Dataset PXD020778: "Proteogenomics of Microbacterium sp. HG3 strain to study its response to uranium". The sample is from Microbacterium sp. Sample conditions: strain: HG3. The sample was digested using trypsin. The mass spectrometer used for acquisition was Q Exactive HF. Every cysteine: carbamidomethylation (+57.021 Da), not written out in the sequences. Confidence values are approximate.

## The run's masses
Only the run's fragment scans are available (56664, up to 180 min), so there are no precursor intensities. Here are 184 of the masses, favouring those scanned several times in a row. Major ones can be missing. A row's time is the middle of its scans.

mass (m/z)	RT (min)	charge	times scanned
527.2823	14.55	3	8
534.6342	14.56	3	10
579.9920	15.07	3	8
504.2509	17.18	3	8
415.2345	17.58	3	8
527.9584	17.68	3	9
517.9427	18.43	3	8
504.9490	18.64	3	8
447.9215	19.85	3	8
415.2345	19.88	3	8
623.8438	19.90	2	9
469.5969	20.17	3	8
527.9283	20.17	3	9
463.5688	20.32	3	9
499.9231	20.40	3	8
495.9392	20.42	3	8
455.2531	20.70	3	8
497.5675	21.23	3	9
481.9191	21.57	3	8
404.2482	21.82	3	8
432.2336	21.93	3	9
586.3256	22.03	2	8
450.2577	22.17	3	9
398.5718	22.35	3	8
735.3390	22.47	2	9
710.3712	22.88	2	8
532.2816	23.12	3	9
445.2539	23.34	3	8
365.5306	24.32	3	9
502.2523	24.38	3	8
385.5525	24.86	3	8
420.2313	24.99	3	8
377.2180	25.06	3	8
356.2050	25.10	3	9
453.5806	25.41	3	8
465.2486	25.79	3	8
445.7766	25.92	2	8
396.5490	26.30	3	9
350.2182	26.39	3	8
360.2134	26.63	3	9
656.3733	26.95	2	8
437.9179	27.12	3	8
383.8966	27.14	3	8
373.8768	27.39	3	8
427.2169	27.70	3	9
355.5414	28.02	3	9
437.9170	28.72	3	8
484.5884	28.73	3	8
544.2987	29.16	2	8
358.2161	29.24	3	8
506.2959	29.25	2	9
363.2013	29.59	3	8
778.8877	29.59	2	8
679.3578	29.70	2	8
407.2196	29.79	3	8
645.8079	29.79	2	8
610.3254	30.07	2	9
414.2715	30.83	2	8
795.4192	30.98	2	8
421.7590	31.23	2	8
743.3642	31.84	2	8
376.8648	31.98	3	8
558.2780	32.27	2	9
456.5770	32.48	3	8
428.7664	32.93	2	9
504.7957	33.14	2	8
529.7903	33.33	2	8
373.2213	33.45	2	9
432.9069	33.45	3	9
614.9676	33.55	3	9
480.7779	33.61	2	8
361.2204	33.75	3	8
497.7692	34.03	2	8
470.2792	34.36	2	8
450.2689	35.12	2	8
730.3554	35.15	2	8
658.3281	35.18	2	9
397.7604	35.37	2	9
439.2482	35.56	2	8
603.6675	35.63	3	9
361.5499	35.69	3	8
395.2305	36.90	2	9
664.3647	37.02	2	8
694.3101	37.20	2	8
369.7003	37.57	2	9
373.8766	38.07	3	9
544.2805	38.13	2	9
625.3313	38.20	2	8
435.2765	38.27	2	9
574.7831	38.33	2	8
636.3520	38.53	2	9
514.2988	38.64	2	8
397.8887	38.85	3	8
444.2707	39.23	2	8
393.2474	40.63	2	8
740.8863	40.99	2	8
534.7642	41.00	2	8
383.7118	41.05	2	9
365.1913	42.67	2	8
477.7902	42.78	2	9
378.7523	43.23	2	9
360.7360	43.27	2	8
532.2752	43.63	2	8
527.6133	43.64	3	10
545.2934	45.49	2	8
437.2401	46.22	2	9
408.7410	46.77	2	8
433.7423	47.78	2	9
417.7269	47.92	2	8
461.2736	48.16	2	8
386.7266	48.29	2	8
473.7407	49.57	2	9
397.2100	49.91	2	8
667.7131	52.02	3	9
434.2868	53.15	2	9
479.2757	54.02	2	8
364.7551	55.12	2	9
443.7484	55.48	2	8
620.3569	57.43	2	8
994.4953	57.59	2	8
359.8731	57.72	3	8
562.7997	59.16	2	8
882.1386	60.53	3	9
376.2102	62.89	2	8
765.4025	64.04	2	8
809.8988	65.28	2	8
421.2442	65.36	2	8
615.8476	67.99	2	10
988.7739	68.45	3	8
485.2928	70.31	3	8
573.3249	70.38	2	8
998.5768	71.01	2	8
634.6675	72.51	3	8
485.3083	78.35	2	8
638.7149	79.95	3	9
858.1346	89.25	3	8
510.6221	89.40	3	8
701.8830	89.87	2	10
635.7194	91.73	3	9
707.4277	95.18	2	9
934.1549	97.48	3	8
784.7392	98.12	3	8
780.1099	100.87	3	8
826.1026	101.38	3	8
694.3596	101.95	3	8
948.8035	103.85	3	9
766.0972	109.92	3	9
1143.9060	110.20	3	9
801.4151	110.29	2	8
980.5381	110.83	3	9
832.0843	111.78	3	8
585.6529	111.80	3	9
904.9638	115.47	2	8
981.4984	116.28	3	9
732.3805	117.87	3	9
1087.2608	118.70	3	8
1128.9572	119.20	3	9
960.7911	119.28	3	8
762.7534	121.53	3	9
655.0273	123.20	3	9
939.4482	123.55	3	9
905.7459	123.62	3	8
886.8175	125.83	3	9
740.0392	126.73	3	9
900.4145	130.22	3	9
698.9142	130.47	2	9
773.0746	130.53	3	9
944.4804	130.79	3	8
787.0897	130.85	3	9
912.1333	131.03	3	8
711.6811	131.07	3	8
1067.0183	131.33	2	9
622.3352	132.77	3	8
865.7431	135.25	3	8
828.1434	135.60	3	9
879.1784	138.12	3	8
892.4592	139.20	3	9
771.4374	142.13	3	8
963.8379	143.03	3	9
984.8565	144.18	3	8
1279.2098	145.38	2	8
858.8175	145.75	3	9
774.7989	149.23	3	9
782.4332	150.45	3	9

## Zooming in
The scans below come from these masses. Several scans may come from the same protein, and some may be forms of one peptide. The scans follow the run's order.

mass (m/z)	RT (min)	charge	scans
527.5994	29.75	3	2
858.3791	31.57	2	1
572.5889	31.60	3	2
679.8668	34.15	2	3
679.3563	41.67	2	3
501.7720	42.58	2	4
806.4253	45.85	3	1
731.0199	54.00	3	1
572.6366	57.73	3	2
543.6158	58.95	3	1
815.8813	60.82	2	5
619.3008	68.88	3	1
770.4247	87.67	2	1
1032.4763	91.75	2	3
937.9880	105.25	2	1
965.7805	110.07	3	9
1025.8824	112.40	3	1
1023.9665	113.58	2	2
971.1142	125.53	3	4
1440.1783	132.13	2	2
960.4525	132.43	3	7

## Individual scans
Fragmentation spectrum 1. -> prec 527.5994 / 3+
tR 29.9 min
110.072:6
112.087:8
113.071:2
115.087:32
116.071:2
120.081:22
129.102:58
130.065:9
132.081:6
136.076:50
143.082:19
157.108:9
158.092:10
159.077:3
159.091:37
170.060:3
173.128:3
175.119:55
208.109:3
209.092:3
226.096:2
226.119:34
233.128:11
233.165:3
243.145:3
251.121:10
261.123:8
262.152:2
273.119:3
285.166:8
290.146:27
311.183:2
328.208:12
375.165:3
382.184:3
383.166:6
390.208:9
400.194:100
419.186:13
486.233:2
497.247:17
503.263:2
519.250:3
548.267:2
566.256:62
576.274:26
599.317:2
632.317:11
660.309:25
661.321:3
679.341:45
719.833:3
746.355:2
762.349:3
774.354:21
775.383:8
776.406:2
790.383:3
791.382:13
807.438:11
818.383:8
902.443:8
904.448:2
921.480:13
Peak identities:
| m/z | ion |
|---|---|
| 175.119 | y1 +R |
| 290.146 | y2 +D |
| 419.186 | y3 +E |
| 566.256 | y4 +F |
| 679.341 | y5 +L |
| 807.438 | y6 +K |
| 921.480 | y7 +N |
| 285.166 | b2 +RQ |
| 400.194 | b3 +D |
| 497.247 | b4 +P |
| 660.309 | b5 +Y |
| 774.354 | b6 +N |
| 902.443 | b7 +K |
| 157.108 | y1-H2O |
| 158.092 | y1-NH3 |
| 273.119 | y2-NH3 |
| 904.448 | y7-NH3 |
| 382.184 | b3-H2O |
| 383.166 | b3-NH3 |
| 632.317 | a5 |
| 746.355 | a6 |
| 233.128 | internal PY-CO |
| 243.145 | internal NK |
| 261.123 | internal PY |
| 375.165 | internal PYN |
| 503.263 | internal PYNK |
| 112.087 | imm(R-NH3) |
| 120.081 | imm(F) |
| 136.076 | imm(Y) |
Sequences that fit: {"RQDPYNKLFEDR": "almost certain"}
Likely co-fragmented peptide: AAADREGFWGEQSR/3 at m/z 527.25, with b2 143.082, y2 262.152, y3 390.208, y4 519.250, y5 576.274, y6 762.349, b8 818.383

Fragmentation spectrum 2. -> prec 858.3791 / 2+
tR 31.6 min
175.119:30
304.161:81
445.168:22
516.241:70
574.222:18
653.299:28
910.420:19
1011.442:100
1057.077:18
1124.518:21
Peak identities:
| m/z | ion |
|---|---|
| 175.119 | y1 +R |
| 304.161 | y2 +E |
| 516.241 | y4 +PD |
| 653.299 | y5 +H |
| 1011.442 | y8 +TEQ |
| 445.168 | b4-H2O |
Sequences that fit: {"EFDAEITEQHPDER": "highly likely"}

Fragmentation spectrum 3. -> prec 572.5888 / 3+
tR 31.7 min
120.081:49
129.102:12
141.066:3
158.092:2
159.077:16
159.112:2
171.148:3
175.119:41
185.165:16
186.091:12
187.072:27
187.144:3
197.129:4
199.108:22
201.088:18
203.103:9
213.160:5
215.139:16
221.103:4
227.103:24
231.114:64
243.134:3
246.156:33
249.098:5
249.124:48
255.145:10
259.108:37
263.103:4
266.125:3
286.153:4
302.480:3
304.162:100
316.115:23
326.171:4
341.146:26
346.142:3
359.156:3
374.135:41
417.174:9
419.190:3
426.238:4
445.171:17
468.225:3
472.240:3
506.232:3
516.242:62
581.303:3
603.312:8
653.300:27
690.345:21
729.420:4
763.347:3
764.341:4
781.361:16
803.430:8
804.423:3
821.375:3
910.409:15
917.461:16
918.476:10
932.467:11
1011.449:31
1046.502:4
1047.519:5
The same neutral mass as scan 2, in a different charge state and at about the same time. The peaks in common include that scan's y1, y2, y4, y5 and y8.
Peak identities:
| m/z | ion |
|---|---|
| 175.119 | y1 +R |
| 304.162 | y2 +E |
| 419.190 | y3 +D |
| 516.242 | y4 +P |
| 653.300 | y5 +H |
| 781.361 | y6 +Q |
| 910.409 | y7 +E |
| 1011.449 | y8 +T |
| 506.232 | y8^2 |
| 158.092 | y1-NH3 |
| 286.153 | y2-H2O |
| 763.347 | y6-H2O |
| 764.341 | y6-NH3 |
| 259.108 | b2-H2O |
| 374.135 | b3-H2O |
| 445.171 | b4-H2O |
| 249.124 | a2 |
| 159.077 | internal DA-CO |
| 187.072 | internal DA |
| 187.144 | internal IT-CO |
| 197.129 | internal IT-H2O |
| 201.088 | internal AE |
| 215.139 | internal IT |
| 243.134 | internal EI |
| 263.103 | internal FD |
| 266.125 | internal QH |
| 316.115 | internal DAE |
| 341.146 | internal TEQ-H2O |
| 359.156 | internal TEQ |
| 472.240 | internal ITEQ |
| 120.081 | imm(F) |
Sequences that fit: {"EFDAEITEQHPDER": "almost certain"}

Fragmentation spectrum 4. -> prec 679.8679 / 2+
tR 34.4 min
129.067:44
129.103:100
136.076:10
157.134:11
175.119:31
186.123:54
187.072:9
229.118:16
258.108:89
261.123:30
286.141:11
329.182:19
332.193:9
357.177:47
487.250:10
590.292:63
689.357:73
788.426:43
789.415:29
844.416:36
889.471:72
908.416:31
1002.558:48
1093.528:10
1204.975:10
Peak identities:
| m/z | ion |
|---|---|
| 175.119 | y1 +R |
| 1002.558 | y10 |
| 129.067 | b2 +AG |
| 258.108 | b3 +E |
| 357.177 | b4 +V |
| 329.182 | a4 |
| 286.141 | internal GEV |
Sequences that fit: {"AGEVVSGTEIAAVR": "highly likely"}

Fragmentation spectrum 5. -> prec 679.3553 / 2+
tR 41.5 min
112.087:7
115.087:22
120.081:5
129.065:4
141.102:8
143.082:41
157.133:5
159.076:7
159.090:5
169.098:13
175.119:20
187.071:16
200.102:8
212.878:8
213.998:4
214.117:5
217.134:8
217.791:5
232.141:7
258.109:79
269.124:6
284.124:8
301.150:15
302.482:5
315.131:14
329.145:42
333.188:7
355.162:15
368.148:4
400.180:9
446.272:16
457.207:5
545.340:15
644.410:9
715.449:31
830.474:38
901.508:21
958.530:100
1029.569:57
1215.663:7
Peak identities:
| m/z | ion |
|---|---|
| 175.119 | y1 +R |
| 232.141 | y2 +G |
| 333.188 | y3 +T |
| 446.272 | y4 +L |
| 545.340 | y5 +V |
| 644.410 | y6 +V |
| 715.449 | y7 +A |
| 830.474 | y8 +D |
| 901.508 | y9 +A |
| 958.530 | y10 +G |
| 1029.569 | y11 +A |
| 143.082 | b2 +AA |
| 258.109 | b3 +D |
| 329.145 | b4 +A |
| 400.180 | b5 +A |
| 457.207 | b6 +G |
| 115.087 | a2 |
| 301.150 | a4 |
| 129.065 | internal AG |
| 159.076 | internal TG |
| 187.071 | internal AD |
| 200.102 | internal AAG |
| 315.131 | internal DAAG |
| 112.087 | imm(R-NH3) |
Sequences that fit: {"AADAAGADAVVLTGR": "almost certain"}

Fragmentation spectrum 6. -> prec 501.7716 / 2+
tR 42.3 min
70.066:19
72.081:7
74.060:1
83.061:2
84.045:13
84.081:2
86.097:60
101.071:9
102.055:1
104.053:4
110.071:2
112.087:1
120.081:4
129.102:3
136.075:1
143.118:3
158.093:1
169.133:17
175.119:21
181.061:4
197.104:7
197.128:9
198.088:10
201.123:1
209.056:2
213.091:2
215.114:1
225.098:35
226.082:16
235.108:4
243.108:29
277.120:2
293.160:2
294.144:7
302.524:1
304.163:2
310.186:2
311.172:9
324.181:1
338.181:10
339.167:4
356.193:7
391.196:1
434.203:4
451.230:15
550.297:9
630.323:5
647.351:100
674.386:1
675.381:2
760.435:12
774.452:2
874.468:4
Peak identities:
| m/z | ion |
|---|---|
| 175.119 | y1 +R |
| 304.163 | y2 +E |
| 451.230 | y3 +F |
| 550.297 | y4 +V |
| 647.351 | y5 +P |
| 324.181 | y5^2 |
| 760.435 | y6 +I |
| 243.108 | b2 +QN |
| 356.193 | b3 +I |
| 158.093 | y1-NH3 |
| 434.203 | y3-NH3 |
| 630.323 | y5-NH3 |
| 225.098 | b2-H2O |
| 226.082 | b2-NH3 |
| 338.181 | b3-H2O |
| 339.167 | b3-NH3 |
| 101.071 | a1 |
| 215.114 | a2 |
| 169.133 | internal PV-CO |
| 197.128 | internal PV |
| 277.120 | internal FE |
| 70.066 | imm(P) |
| 72.081 | imm(V) |
| 84.045 | imm(E-H2O) |
| 86.097 | imm(L/I) |
| 102.055 | imm(E) |
| 112.087 | imm(R-NH3) |
| 120.081 | imm(F) |
Sequences that fit: {"QNIPVFER": "almost certain"}

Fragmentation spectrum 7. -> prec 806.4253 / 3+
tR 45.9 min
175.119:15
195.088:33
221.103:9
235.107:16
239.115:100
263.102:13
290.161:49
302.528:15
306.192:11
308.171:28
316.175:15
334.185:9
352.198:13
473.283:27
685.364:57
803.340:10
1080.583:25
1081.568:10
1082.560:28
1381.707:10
Peak identities: none
Sequences that fit: none found

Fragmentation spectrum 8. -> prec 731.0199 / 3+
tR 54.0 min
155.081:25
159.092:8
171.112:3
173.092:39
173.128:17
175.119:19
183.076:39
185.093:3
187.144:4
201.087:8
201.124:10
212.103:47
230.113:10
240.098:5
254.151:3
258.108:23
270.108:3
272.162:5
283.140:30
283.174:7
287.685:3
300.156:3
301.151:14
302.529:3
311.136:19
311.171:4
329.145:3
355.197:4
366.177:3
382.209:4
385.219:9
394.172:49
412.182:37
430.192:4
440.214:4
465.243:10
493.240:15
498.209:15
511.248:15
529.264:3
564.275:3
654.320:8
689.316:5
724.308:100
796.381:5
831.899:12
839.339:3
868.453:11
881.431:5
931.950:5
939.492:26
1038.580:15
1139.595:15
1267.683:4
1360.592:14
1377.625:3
Peak identities:
| m/z | ion |
|---|---|
| 175.119 | y1 +R |
| 498.209 | y3 +YC |
| 724.308 | y5 +PE |
| 839.339 | y6 +D |
| 1377.625 | y11 |
| 689.316 | y11^2 |
| 796.381 | y13^2 +TI |
| 831.899 | y14^2 +A |
| 881.431 | y15^2 +V |
| 931.950 | y16^2 +T |
| 201.087 | b2 +EA |
| 258.108 | b3 +G |
| 329.145 | b4 +A |
| 430.192 | b5 +T |
| 529.264 | b6 +V |
| 1360.592 | y11-NH3 |
| 183.076 | b2-H2O |
| 240.098 | b3-H2O |
| 311.136 | b4-H2O |
| 412.182 | b5-H2O |
| 511.248 | b6-H2O |
| 173.092 | a2 |
| 230.113 | a3 |
| 301.151 | a4 |
| 155.081 | internal PG |
| 171.112 | internal VA |
| 173.128 | internal TV-CO |
| 201.124 | internal TV |
| 254.151 | internal ATV-H2O |
| 270.108 | internal PGD |
| 272.162 | internal ATV |
| 385.219 | internal DLR |
| 654.320 | internal PGDLRD |
Sequences that fit: {"EAGATVATIPGDLRDPEYCR": "almost certain"}

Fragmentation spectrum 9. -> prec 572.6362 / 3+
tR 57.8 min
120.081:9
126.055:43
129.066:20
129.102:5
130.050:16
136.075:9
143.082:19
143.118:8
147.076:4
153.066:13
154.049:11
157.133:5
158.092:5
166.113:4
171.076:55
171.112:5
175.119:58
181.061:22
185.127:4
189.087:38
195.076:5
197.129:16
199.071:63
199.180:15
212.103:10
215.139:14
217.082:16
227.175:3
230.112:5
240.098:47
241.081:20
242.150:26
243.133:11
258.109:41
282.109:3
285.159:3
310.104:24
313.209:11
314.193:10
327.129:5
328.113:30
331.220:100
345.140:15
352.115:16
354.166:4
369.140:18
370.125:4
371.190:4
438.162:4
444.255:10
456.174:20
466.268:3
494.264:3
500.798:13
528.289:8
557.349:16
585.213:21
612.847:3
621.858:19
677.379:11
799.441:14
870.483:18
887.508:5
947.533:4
Peak identities:
| m/z | ion |
|---|---|
| 175.119 | y1 +R |
| 331.220 | y2 +R |
| 166.113 | y2^2 |
| 887.508 | y8 |
| 444.255 | y8^2 |
| 500.798 | y9^2 +I |
| 621.858 | y11^2 +EL |
| 217.082 | b2 +ES |
| 158.092 | y1-NH3 |
| 313.209 | y2-H2O |
| 314.193 | y2-NH3 |
| 528.289 | y4-NH3 |
| 799.441 | y7-NH3 |
| 870.483 | y8-NH3 |
| 677.379 | y12-NH3^2 |
| 199.071 | b2-H2O |
| 328.113 | b3-H2O |
| 456.174 | b4-H2O |
| 585.213 | b5-H2O |
| 189.087 | a2 |
| 129.066 | internal AG |
| 157.133 | internal IA-CO |
| 185.127 | internal IA |
| 197.129 | internal TL-H2O |
| 199.180 | internal LI-CO |
| 212.103 | internal AGT-H2O |
| 215.139 | internal TL |
| 227.175 | internal LI |
| 230.112 | internal AGT |
| 240.098 | internal EQ-H2O |
| 242.150 | internal IAG |
| 243.133 | internal EL |
| 258.109 | internal EQ |
| 327.129 | internal SEQ-H2O |
| 345.140 | internal SEQ |
| 371.190 | internal QEL |
Sequences that fit: {"ESEQELIAGTLVDRR": "almost certain"}

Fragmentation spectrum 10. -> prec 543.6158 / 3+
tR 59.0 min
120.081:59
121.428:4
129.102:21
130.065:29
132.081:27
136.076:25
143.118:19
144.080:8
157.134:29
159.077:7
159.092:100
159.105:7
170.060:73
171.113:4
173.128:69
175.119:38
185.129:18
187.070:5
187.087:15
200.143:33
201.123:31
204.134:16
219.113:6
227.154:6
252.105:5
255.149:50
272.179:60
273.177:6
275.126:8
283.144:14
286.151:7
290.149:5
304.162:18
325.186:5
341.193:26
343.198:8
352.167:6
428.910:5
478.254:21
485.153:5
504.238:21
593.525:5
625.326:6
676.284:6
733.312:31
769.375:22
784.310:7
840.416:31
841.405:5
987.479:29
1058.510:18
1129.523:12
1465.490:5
Peak identities:
| m/z | ion |
|---|---|
| 204.134 | y2 +GK |
| 341.193 | y3 +H |
| 478.254 | y4 +H |
| 769.375 | y6 +YQ |
| 840.416 | y7 +A |
| 987.479 | y8 +F |
| 1058.510 | y9 +A |
| 129.102 | y1-H2O |
| 272.179 | a2 |
| 290.149 | internal AAF |
| 343.198 | internal SIAA |
| 120.081 | imm(F) |
| 136.076 | imm(Y) |
| 159.092 | imm(W) |
Sequences that fit: {"WLSIAAFAYQHHGK": "almost certain"}

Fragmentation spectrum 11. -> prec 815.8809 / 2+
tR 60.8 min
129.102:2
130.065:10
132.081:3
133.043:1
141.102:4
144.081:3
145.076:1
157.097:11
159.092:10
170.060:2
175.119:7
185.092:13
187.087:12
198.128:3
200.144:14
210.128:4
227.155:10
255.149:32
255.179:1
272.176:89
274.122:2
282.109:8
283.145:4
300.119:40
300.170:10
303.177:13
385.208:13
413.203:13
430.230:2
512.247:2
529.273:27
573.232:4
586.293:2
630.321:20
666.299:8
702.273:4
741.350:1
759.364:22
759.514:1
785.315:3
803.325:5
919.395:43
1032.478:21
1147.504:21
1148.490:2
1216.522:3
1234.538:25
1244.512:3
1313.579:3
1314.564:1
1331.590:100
Peak identities:
| m/z | ion |
|---|---|
| 175.119 | y1 +R |
| 303.177 | y3 +GA |
| 529.273 | y5 +PE |
| 630.321 | y6 +T |
| 759.364 | y7 +E |
| 919.395 | y8 +C |
| 1032.478 | y9 +L |
| 1147.504 | y10 +D |
| 1234.538 | y11 +S |
| 1331.590 | y12 +P |
| 666.299 | y12^2 |
| 300.170 | b2 +WI |
| 512.247 | y5-NH3 |
| 741.350 | y7-H2O |
| 1216.522 | y11-H2O |
| 1313.579 | y12-H2O |
| 1314.564 | y12-NH3 |
| 272.176 | a2 |
| 157.097 | internal PS-CO |
| 185.092 | internal PS |
| 274.122 | internal LC |
| 282.109 | internal PSD-H2O |
| 300.119 | internal PSD |
| 413.203 | internal IPSD |
| 573.232 | internal PSDLC |
| 702.273 | internal PSDLCE |
| 133.043 | imm(C(cam)) |
| 159.092 | imm(W) |
Sequences that fit: {"WIPSDLCETPEGAR": "almost certain"}

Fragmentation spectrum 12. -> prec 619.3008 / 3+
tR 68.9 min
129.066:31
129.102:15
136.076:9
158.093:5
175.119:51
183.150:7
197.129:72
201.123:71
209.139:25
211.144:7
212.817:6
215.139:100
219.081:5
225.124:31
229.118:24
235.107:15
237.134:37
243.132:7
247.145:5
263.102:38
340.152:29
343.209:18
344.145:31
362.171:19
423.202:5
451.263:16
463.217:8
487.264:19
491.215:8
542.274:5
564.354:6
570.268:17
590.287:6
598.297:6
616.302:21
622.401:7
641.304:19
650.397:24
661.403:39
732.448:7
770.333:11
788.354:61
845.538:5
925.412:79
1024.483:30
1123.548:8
Peak identities:
| m/z | ion |
|---|---|
| 175.119 | y1 +R |
| 487.264 | y5 |
| 616.302 | y6 +E |
| 788.354 | y8 +GD |
| 925.412 | y9 +H |
| 1024.483 | y10 +V |
| 1123.548 | y11 +V |
| 243.132 | b2 +EI |
| 158.093 | y1-NH3 |
| 598.297 | y6-H2O |
| 770.333 | y8-H2O |
| 225.124 | b2-H2O |
| 340.152 | b3-H2O |
| 215.139 | a2 |
| 201.123 | internal ID-CO |
| 209.139 | internal VH-CO |
| 229.118 | internal ID |
| 235.107 | internal DF-CO |
| 237.134 | internal VH |
| 247.145 | internal FV |
| 263.102 | internal DF |
| 344.145 | internal DID |
| 362.171 | internal DFV |
| 491.215 | internal DIDF |
Sequences that fit: {"EIDIDFVVHGDEGPGTR": "almost certain"}

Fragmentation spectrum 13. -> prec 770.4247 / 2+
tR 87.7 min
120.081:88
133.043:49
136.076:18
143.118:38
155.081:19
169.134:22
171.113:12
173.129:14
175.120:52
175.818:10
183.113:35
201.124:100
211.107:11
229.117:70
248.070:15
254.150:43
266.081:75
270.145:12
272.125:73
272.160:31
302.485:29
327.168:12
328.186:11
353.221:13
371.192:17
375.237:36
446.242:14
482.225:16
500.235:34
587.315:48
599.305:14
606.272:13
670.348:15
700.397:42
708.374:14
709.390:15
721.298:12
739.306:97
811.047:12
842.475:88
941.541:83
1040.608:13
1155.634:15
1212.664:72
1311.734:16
Peak identities:
| m/z | ion |
|---|---|
| 175.120 | y1 +R |
| 375.237 | y3 +SL |
| 587.315 | y5 +PD |
| 700.397 | y6 +L |
| 842.475 | y8 +AA |
| 941.541 | y9 +V |
| 1040.608 | y10 +V |
| 1155.634 | y11 +D |
| 1212.664 | y12 +G |
| 1311.734 | y13 +V |
| 229.117 | b2 +EV |
| 328.186 | b3 +V |
| 500.235 | b5 +GD |
| 599.305 | b6 +V |
| 211.107 | b2-H2O |
| 482.225 | b5-H2O |
| 201.124 | a2 |
| 143.118 | internal VA-CO |
| 171.113 | internal VA |
| 272.125 | internal VGD |
| 353.221 | internal AALP |
| 371.192 | internal VVGD |
Sequences that fit: {"EVVGDVVAALPDSLR": "almost certain"}

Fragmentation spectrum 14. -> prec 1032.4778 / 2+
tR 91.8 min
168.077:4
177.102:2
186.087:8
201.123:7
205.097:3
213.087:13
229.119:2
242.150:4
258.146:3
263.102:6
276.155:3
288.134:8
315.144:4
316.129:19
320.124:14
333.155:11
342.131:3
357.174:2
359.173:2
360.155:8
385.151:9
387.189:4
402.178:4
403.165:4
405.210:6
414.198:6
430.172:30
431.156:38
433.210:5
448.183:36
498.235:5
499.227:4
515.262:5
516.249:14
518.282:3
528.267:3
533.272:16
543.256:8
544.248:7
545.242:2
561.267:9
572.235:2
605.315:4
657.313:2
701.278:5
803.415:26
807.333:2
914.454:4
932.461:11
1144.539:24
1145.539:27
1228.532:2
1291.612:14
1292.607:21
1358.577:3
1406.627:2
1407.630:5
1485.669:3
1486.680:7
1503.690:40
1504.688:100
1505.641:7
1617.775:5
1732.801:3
Peak identities:
| m/z | ion |
|---|---|
| 276.155 | y2 +EK |
| 518.282 | y4 +LE |
| 605.315 | y5 +S |
| 803.415 | y7 +PT |
| 932.461 | y8 +E |
| 1144.539 | y10 +PD |
| 1291.612 | y11 +F |
| 1406.627 | y12 +D |
| 1503.690 | y13 +P |
| 186.087 | b2 +QG |
| 333.155 | b3 +F |
| 448.183 | b4 +D |
| 561.267 | b5 +I |
| 1358.577 | b12 |
| 258.146 | y2-H2O |
| 387.189 | y3-H2O |
| 914.454 | y8-H2O |
| 1485.669 | y13-H2O |
| 1486.680 | y13-NH3 |
| 168.077 | b2-H2O |
| 315.144 | b3-H2O |
| 316.129 | b3-NH3 |
| 430.172 | b4-H2O |
| 431.156 | b4-NH3 |
| 543.256 | b5-H2O |
| 544.248 | b5-NH3 |
| 533.272 | a5 |
| 177.102 | internal GF-CO |
| 201.123 | internal SL |
| 205.097 | internal GF |
| 213.087 | internal PD |
| 229.119 | internal DI |
| 263.102 | internal FD |
| 320.124 | internal GFD |
| 342.131 | internal PDE |
| 360.155 | internal PDF |
| 433.210 | internal GFDI |
| 528.267 | internal PTSLE |
| 572.235 | internal PDFPD |
| 657.313 | internal PTSLEE |
| 701.278 | internal PDFPDE |
| 1145.539 | y10+i |
| 1292.607 | y11+i |
Sequences that fit: {"QGFDIPDFPDEPTSLEEK": "almost certain"}

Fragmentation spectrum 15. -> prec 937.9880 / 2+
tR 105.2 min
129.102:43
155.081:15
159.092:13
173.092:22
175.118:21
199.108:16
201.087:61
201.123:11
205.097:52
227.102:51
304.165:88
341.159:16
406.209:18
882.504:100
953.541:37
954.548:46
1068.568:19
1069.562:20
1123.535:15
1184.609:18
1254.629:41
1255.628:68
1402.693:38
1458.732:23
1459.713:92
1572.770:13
Peak identities:
| m/z | ion |
|---|---|
| 175.118 | y1 +R |
| 882.504 | y8 |
| 953.541 | y9 +A |
| 1068.568 | y10 +D |
| 1254.629 | y12 +AD |
| 205.097 | b2 +FG |
| 304.165 | b3 +V |
| 1458.732 | b15 |
| 1069.562 | y10+i |
Sequences that fit: {"FGVLGFADDAPSPLALER": "highly likely"}

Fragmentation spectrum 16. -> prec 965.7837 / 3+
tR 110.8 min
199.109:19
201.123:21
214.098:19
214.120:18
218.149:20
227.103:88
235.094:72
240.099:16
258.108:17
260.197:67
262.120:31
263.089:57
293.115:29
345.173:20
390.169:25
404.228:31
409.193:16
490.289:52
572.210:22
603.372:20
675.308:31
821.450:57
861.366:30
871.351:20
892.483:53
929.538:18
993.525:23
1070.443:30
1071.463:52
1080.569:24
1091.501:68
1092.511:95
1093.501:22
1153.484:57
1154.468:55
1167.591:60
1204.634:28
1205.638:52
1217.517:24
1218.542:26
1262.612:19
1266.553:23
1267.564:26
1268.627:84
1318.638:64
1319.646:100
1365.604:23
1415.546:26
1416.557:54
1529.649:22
Peak identities:
| m/z | ion |
|---|---|
| 260.197 | y2 +LK |
| 490.289 | y4 +TE |
| 603.372 | y5 +L |
| 821.450 | y7 +AM(ox) |
| 892.483 | y8 +A |
| 993.525 | y9 +T |
| 1080.569 | y10 +S |
| 1167.591 | y11 +S |
| 1268.627 | y12 +T |
| 263.089 | b2 +MM |
| 1415.546 | b12 |
| 929.538 | y9-CH4SO |
| 235.094 | a2 |
| 390.169 | internal PEY |
Sequences that fit: {"MMPEYGLDGEYELVTSSTAAM(ox)LTELK": "highly likely"}
Likely co-fragmented peptide: GDFDHVAEQAFFNVGGISDVEEQWAK/3 at m/z 965.78, with y2 218.149, y3 404.228, b5 572.210, y9 1091.501, b11 1217.517, y12 1318.638

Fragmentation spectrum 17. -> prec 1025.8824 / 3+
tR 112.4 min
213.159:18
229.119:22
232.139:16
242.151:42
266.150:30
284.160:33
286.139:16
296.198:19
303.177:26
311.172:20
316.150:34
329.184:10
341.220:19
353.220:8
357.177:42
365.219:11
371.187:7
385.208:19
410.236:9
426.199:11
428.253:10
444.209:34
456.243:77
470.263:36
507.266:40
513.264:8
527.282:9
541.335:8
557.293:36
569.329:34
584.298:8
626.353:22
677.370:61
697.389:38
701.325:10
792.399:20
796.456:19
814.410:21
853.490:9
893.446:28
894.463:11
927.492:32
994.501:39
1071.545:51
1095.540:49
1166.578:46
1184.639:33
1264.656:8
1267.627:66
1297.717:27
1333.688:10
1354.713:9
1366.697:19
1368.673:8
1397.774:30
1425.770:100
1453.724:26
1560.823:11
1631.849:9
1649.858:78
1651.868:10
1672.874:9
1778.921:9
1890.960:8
Peak identities:
| m/z | ion |
|---|---|
| 232.139 | y2 +GR |
| 303.177 | y3 +A |
| 507.266 | y5 +GF |
| 677.370 | y7 +GL |
| 792.399 | y8 +D |
| 893.446 | y9 +T |
| 994.501 | y10 +T |
| 1095.540 | y11 +T |
| 1166.578 | y12 +A |
| 1267.627 | y13 +T |
| 1366.697 | y14 +V |
| 1453.724 | y15 +S |
| 1649.858 | y17 +PV |
| 1890.960 | y20 +LGA |
| 701.325 | b6 |
| 814.410 | b7 +L |
| 927.492 | b8 +L |
| 1071.545 | b10 +SG |
| 1184.639 | b11 +I |
| 1297.717 | b12 +L |
| 1354.713 | b13 +G |
| 1425.770 | b14 +A |
| 1631.849 | y17-H2O |
| 584.298 | b11-NH3^2 |
| 1397.774 | a14 |
| 242.151 | internal LGA |
| 266.150 | internal PVS-H2O |
| 284.160 | internal PVS |
| 286.139 | internal DGL |
| 341.220 | internal GILG |
Sequences that fit: {"RSEAQELLSGILGAPVSVTATTTDGLGFAGR at M+1": "almost certain"}

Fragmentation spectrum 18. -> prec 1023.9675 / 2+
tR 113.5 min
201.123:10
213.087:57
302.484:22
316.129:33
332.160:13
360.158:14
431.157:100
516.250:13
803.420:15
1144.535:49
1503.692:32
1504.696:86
Relative to scan 14, this peptide measures about 17.02 Da lighter. Recurring here: that scan's y7, y10 and y13. Shifted by that mass: scan 14's b3 to 316.129, b4 to 431.157.
Peak identities:
| m/z | ion |
|---|---|
| 803.420 | y7 |
| 1144.535 | y10 +PDE |
| 1503.692 | y13 +PDF |
| 316.129 | b3 +(pyro)-QGF |
| 431.157 | b4 +D |
| 201.123 | internal SL |
| 213.087 | internal PD |
| 360.158 | internal PDF |
Sequences that fit: {"(pyro)-QGFDIPDFPDEPTSLEEK": "highly likely"}

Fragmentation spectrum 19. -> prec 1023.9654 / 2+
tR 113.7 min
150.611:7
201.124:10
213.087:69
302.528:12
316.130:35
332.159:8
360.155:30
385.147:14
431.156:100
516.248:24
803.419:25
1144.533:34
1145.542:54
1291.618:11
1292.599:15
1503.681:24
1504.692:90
Same precursor as scan 18 and at about the same time. Recurring here: scan 18's b3, b4, y7, y10 and y13.
Peak identities:
| m/z | ion |
|---|---|
| 803.419 | y7 |
| 1144.533 | y10 +PDE |
| 1291.618 | y11 +F |
| 1503.681 | y13 +PD |
| 316.130 | b3 +(pyro)-QGF |
| 431.156 | b4 +D |
| 201.124 | internal SL |
| 213.087 | internal PD |
| 360.155 | internal PDF |
Sequences that fit: {"(pyro)-QGFDIPDFPDEPTSLEEK": "highly likely"}

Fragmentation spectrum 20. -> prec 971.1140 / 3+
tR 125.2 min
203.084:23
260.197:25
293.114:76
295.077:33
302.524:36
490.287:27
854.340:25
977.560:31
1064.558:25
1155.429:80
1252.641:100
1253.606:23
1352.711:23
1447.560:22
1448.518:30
Peak identities:
| m/z | ion |
|---|---|
| 260.197 | y2 +LK |
| 490.287 | y4 +TE |
| 1064.558 | y10 |
| 1252.641 | y12 +TS |
| 295.077 | b2 +M(ox)M(ox) |
| 854.340 | b7 |
| 1155.429 | b10 +DGE |
| 203.084 | internal AM |
| 293.114 | internal EY |
Sequences that fit: {"M(ox)M(ox)PEYGLDGEYELVTSSTAAMLTELK": "highly likely"}

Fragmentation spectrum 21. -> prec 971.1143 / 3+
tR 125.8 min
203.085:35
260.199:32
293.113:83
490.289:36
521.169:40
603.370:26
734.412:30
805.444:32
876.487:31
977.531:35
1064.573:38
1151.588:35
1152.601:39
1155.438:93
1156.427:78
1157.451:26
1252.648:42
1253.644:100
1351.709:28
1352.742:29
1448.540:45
Same precursor as scan 20. The peaks in common include scan 20's b10, y2, y4, y10 and y12.
Peak identities:
| m/z | ion |
|---|---|
| 260.199 | y2 +LK |
| 490.289 | y4 +TE |
| 603.370 | y5 +L |
| 734.412 | y6 +M |
| 805.444 | y7 +A |
| 876.487 | y8 +A |
| 977.531 | y9 +T |
| 1064.573 | y10 +S |
| 1151.588 | y11 +S |
| 1252.648 | y12 +T |
| 1351.709 | y13 +V |
| 521.169 | b4 |
| 1155.438 | b10 |
| 203.085 | internal AM |
| 293.113 | internal EY |
| 1152.601 | y11+i |
Sequences that fit: {"M(ox)M(ox)PEYGLDGEYELVTSSTAAMLTELK": "almost certain"}

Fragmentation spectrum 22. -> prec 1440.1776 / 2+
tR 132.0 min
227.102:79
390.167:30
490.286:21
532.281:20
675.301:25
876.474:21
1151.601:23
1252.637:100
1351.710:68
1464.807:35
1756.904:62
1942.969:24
Against scan 16, the neutral mass is about 15.99 Da lighter. Shared peaks include that scan's y4. Moved by the same mass: scan 16's y11 to 1151.601, y12 to 1252.637.
Peak identities:
| m/z | ion |
|---|---|
| 490.286 | y4 |
| 876.474 | y8 |
| 1151.601 | y11 +SST |
| 1252.637 | y12 +T |
| 1351.710 | y13 +V |
| 1464.807 | y14 +L |
| 1756.904 | y16 +YE |
| 1942.969 | y18 +GE |
| 227.102 | internal PE |
| 390.167 | internal PEY |
| 675.301 | internal PEYGLD |
Sequences that fit: {"MMPEYGLDGEYELVTSSTAAMLTELK": "highly likely"}

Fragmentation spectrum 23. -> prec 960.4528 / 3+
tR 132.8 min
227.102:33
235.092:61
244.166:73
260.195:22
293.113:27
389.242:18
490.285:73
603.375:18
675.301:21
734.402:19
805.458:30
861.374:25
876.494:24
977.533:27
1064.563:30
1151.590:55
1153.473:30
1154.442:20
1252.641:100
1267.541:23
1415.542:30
Same neutral mass as scan 22, in a different charge state. The peaks in common include that scan's y4, y8, y11 and y12.
Peak identities:
| m/z | ion |
|---|---|
| 260.195 | y2 +LK |
| 389.242 | y3 +E |
| 490.285 | y4 +T |
| 603.375 | y5 +L |
| 734.402 | y6 +M |
| 805.458 | y7 +A |
| 876.494 | y8 +A |
| 977.533 | y9 +T |
| 1064.563 | y10 +S |
| 1151.590 | y11 +S |
| 1252.641 | y12 +T |
| 1415.542 | b12 |
| 235.092 | a2 |
| 227.102 | internal PE |
| 293.113 | internal EY |
| 675.301 | internal PEYGLD |
Sequences that fit: {"MMPEYGLDGEYELVTSSTAAMLTELK": "highly likely"}

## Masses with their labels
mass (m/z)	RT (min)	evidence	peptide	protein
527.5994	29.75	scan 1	RQDPYNKLFEDR	ATP-dependent Clp protease proteolytic subunit (A0ACD4BAA0)
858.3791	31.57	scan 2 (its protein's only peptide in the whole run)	EFDAEITEQHPDER	Cyclase (A0A2T7WX83) (rests on one peptide)
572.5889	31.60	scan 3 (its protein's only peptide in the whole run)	EFDAEITEQHPDER	Cyclase (A0A2T7WX83) (rests on one peptide)
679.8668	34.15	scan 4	AGEVVSGTEIAAVR	-
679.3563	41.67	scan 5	AADAAGADAVVLTGR	RNA methyltransferase (A0ACD4BAA6)
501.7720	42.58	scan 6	QNIPVFER	-
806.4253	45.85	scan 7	unknown	-
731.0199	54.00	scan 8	EAGATVATIPGDLRDPEYCR	-
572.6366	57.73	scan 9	ESEQELIAGTLVDRR	-
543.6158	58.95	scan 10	WLSIAAFAYQHHGK	Uncharacterized protein (A0ACD4B8X1)
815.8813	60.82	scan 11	WIPSDLCETPEGAR	-
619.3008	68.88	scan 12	EIDIDFVVHGDEGPGTR	-
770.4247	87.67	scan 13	EVVGDVVAALPDSLR	-
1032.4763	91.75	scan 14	QGFDIPDFPDEPTSLEEK	-
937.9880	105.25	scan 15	FGVLGFADDAPSPLALER	-
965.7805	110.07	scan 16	MMPEYGLDGEYELVTSSTAAM(ox)LTELK	-
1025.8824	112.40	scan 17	RSEAQELLSGILGAPVSVTATTTDGLGFAGR at M+1	-
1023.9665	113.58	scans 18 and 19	(pyro)-QGFDIPDFPDEPTSLEEK	-
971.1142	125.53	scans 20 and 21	M(ox)M(ox)PEYGLDGEYELVTSSTAAMLTELK	-
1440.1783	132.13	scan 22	MMPEYGLDGEYELVTSSTAAMLTELK	-
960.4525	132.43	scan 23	MMPEYGLDGEYELVTSSTAAMLTELK	-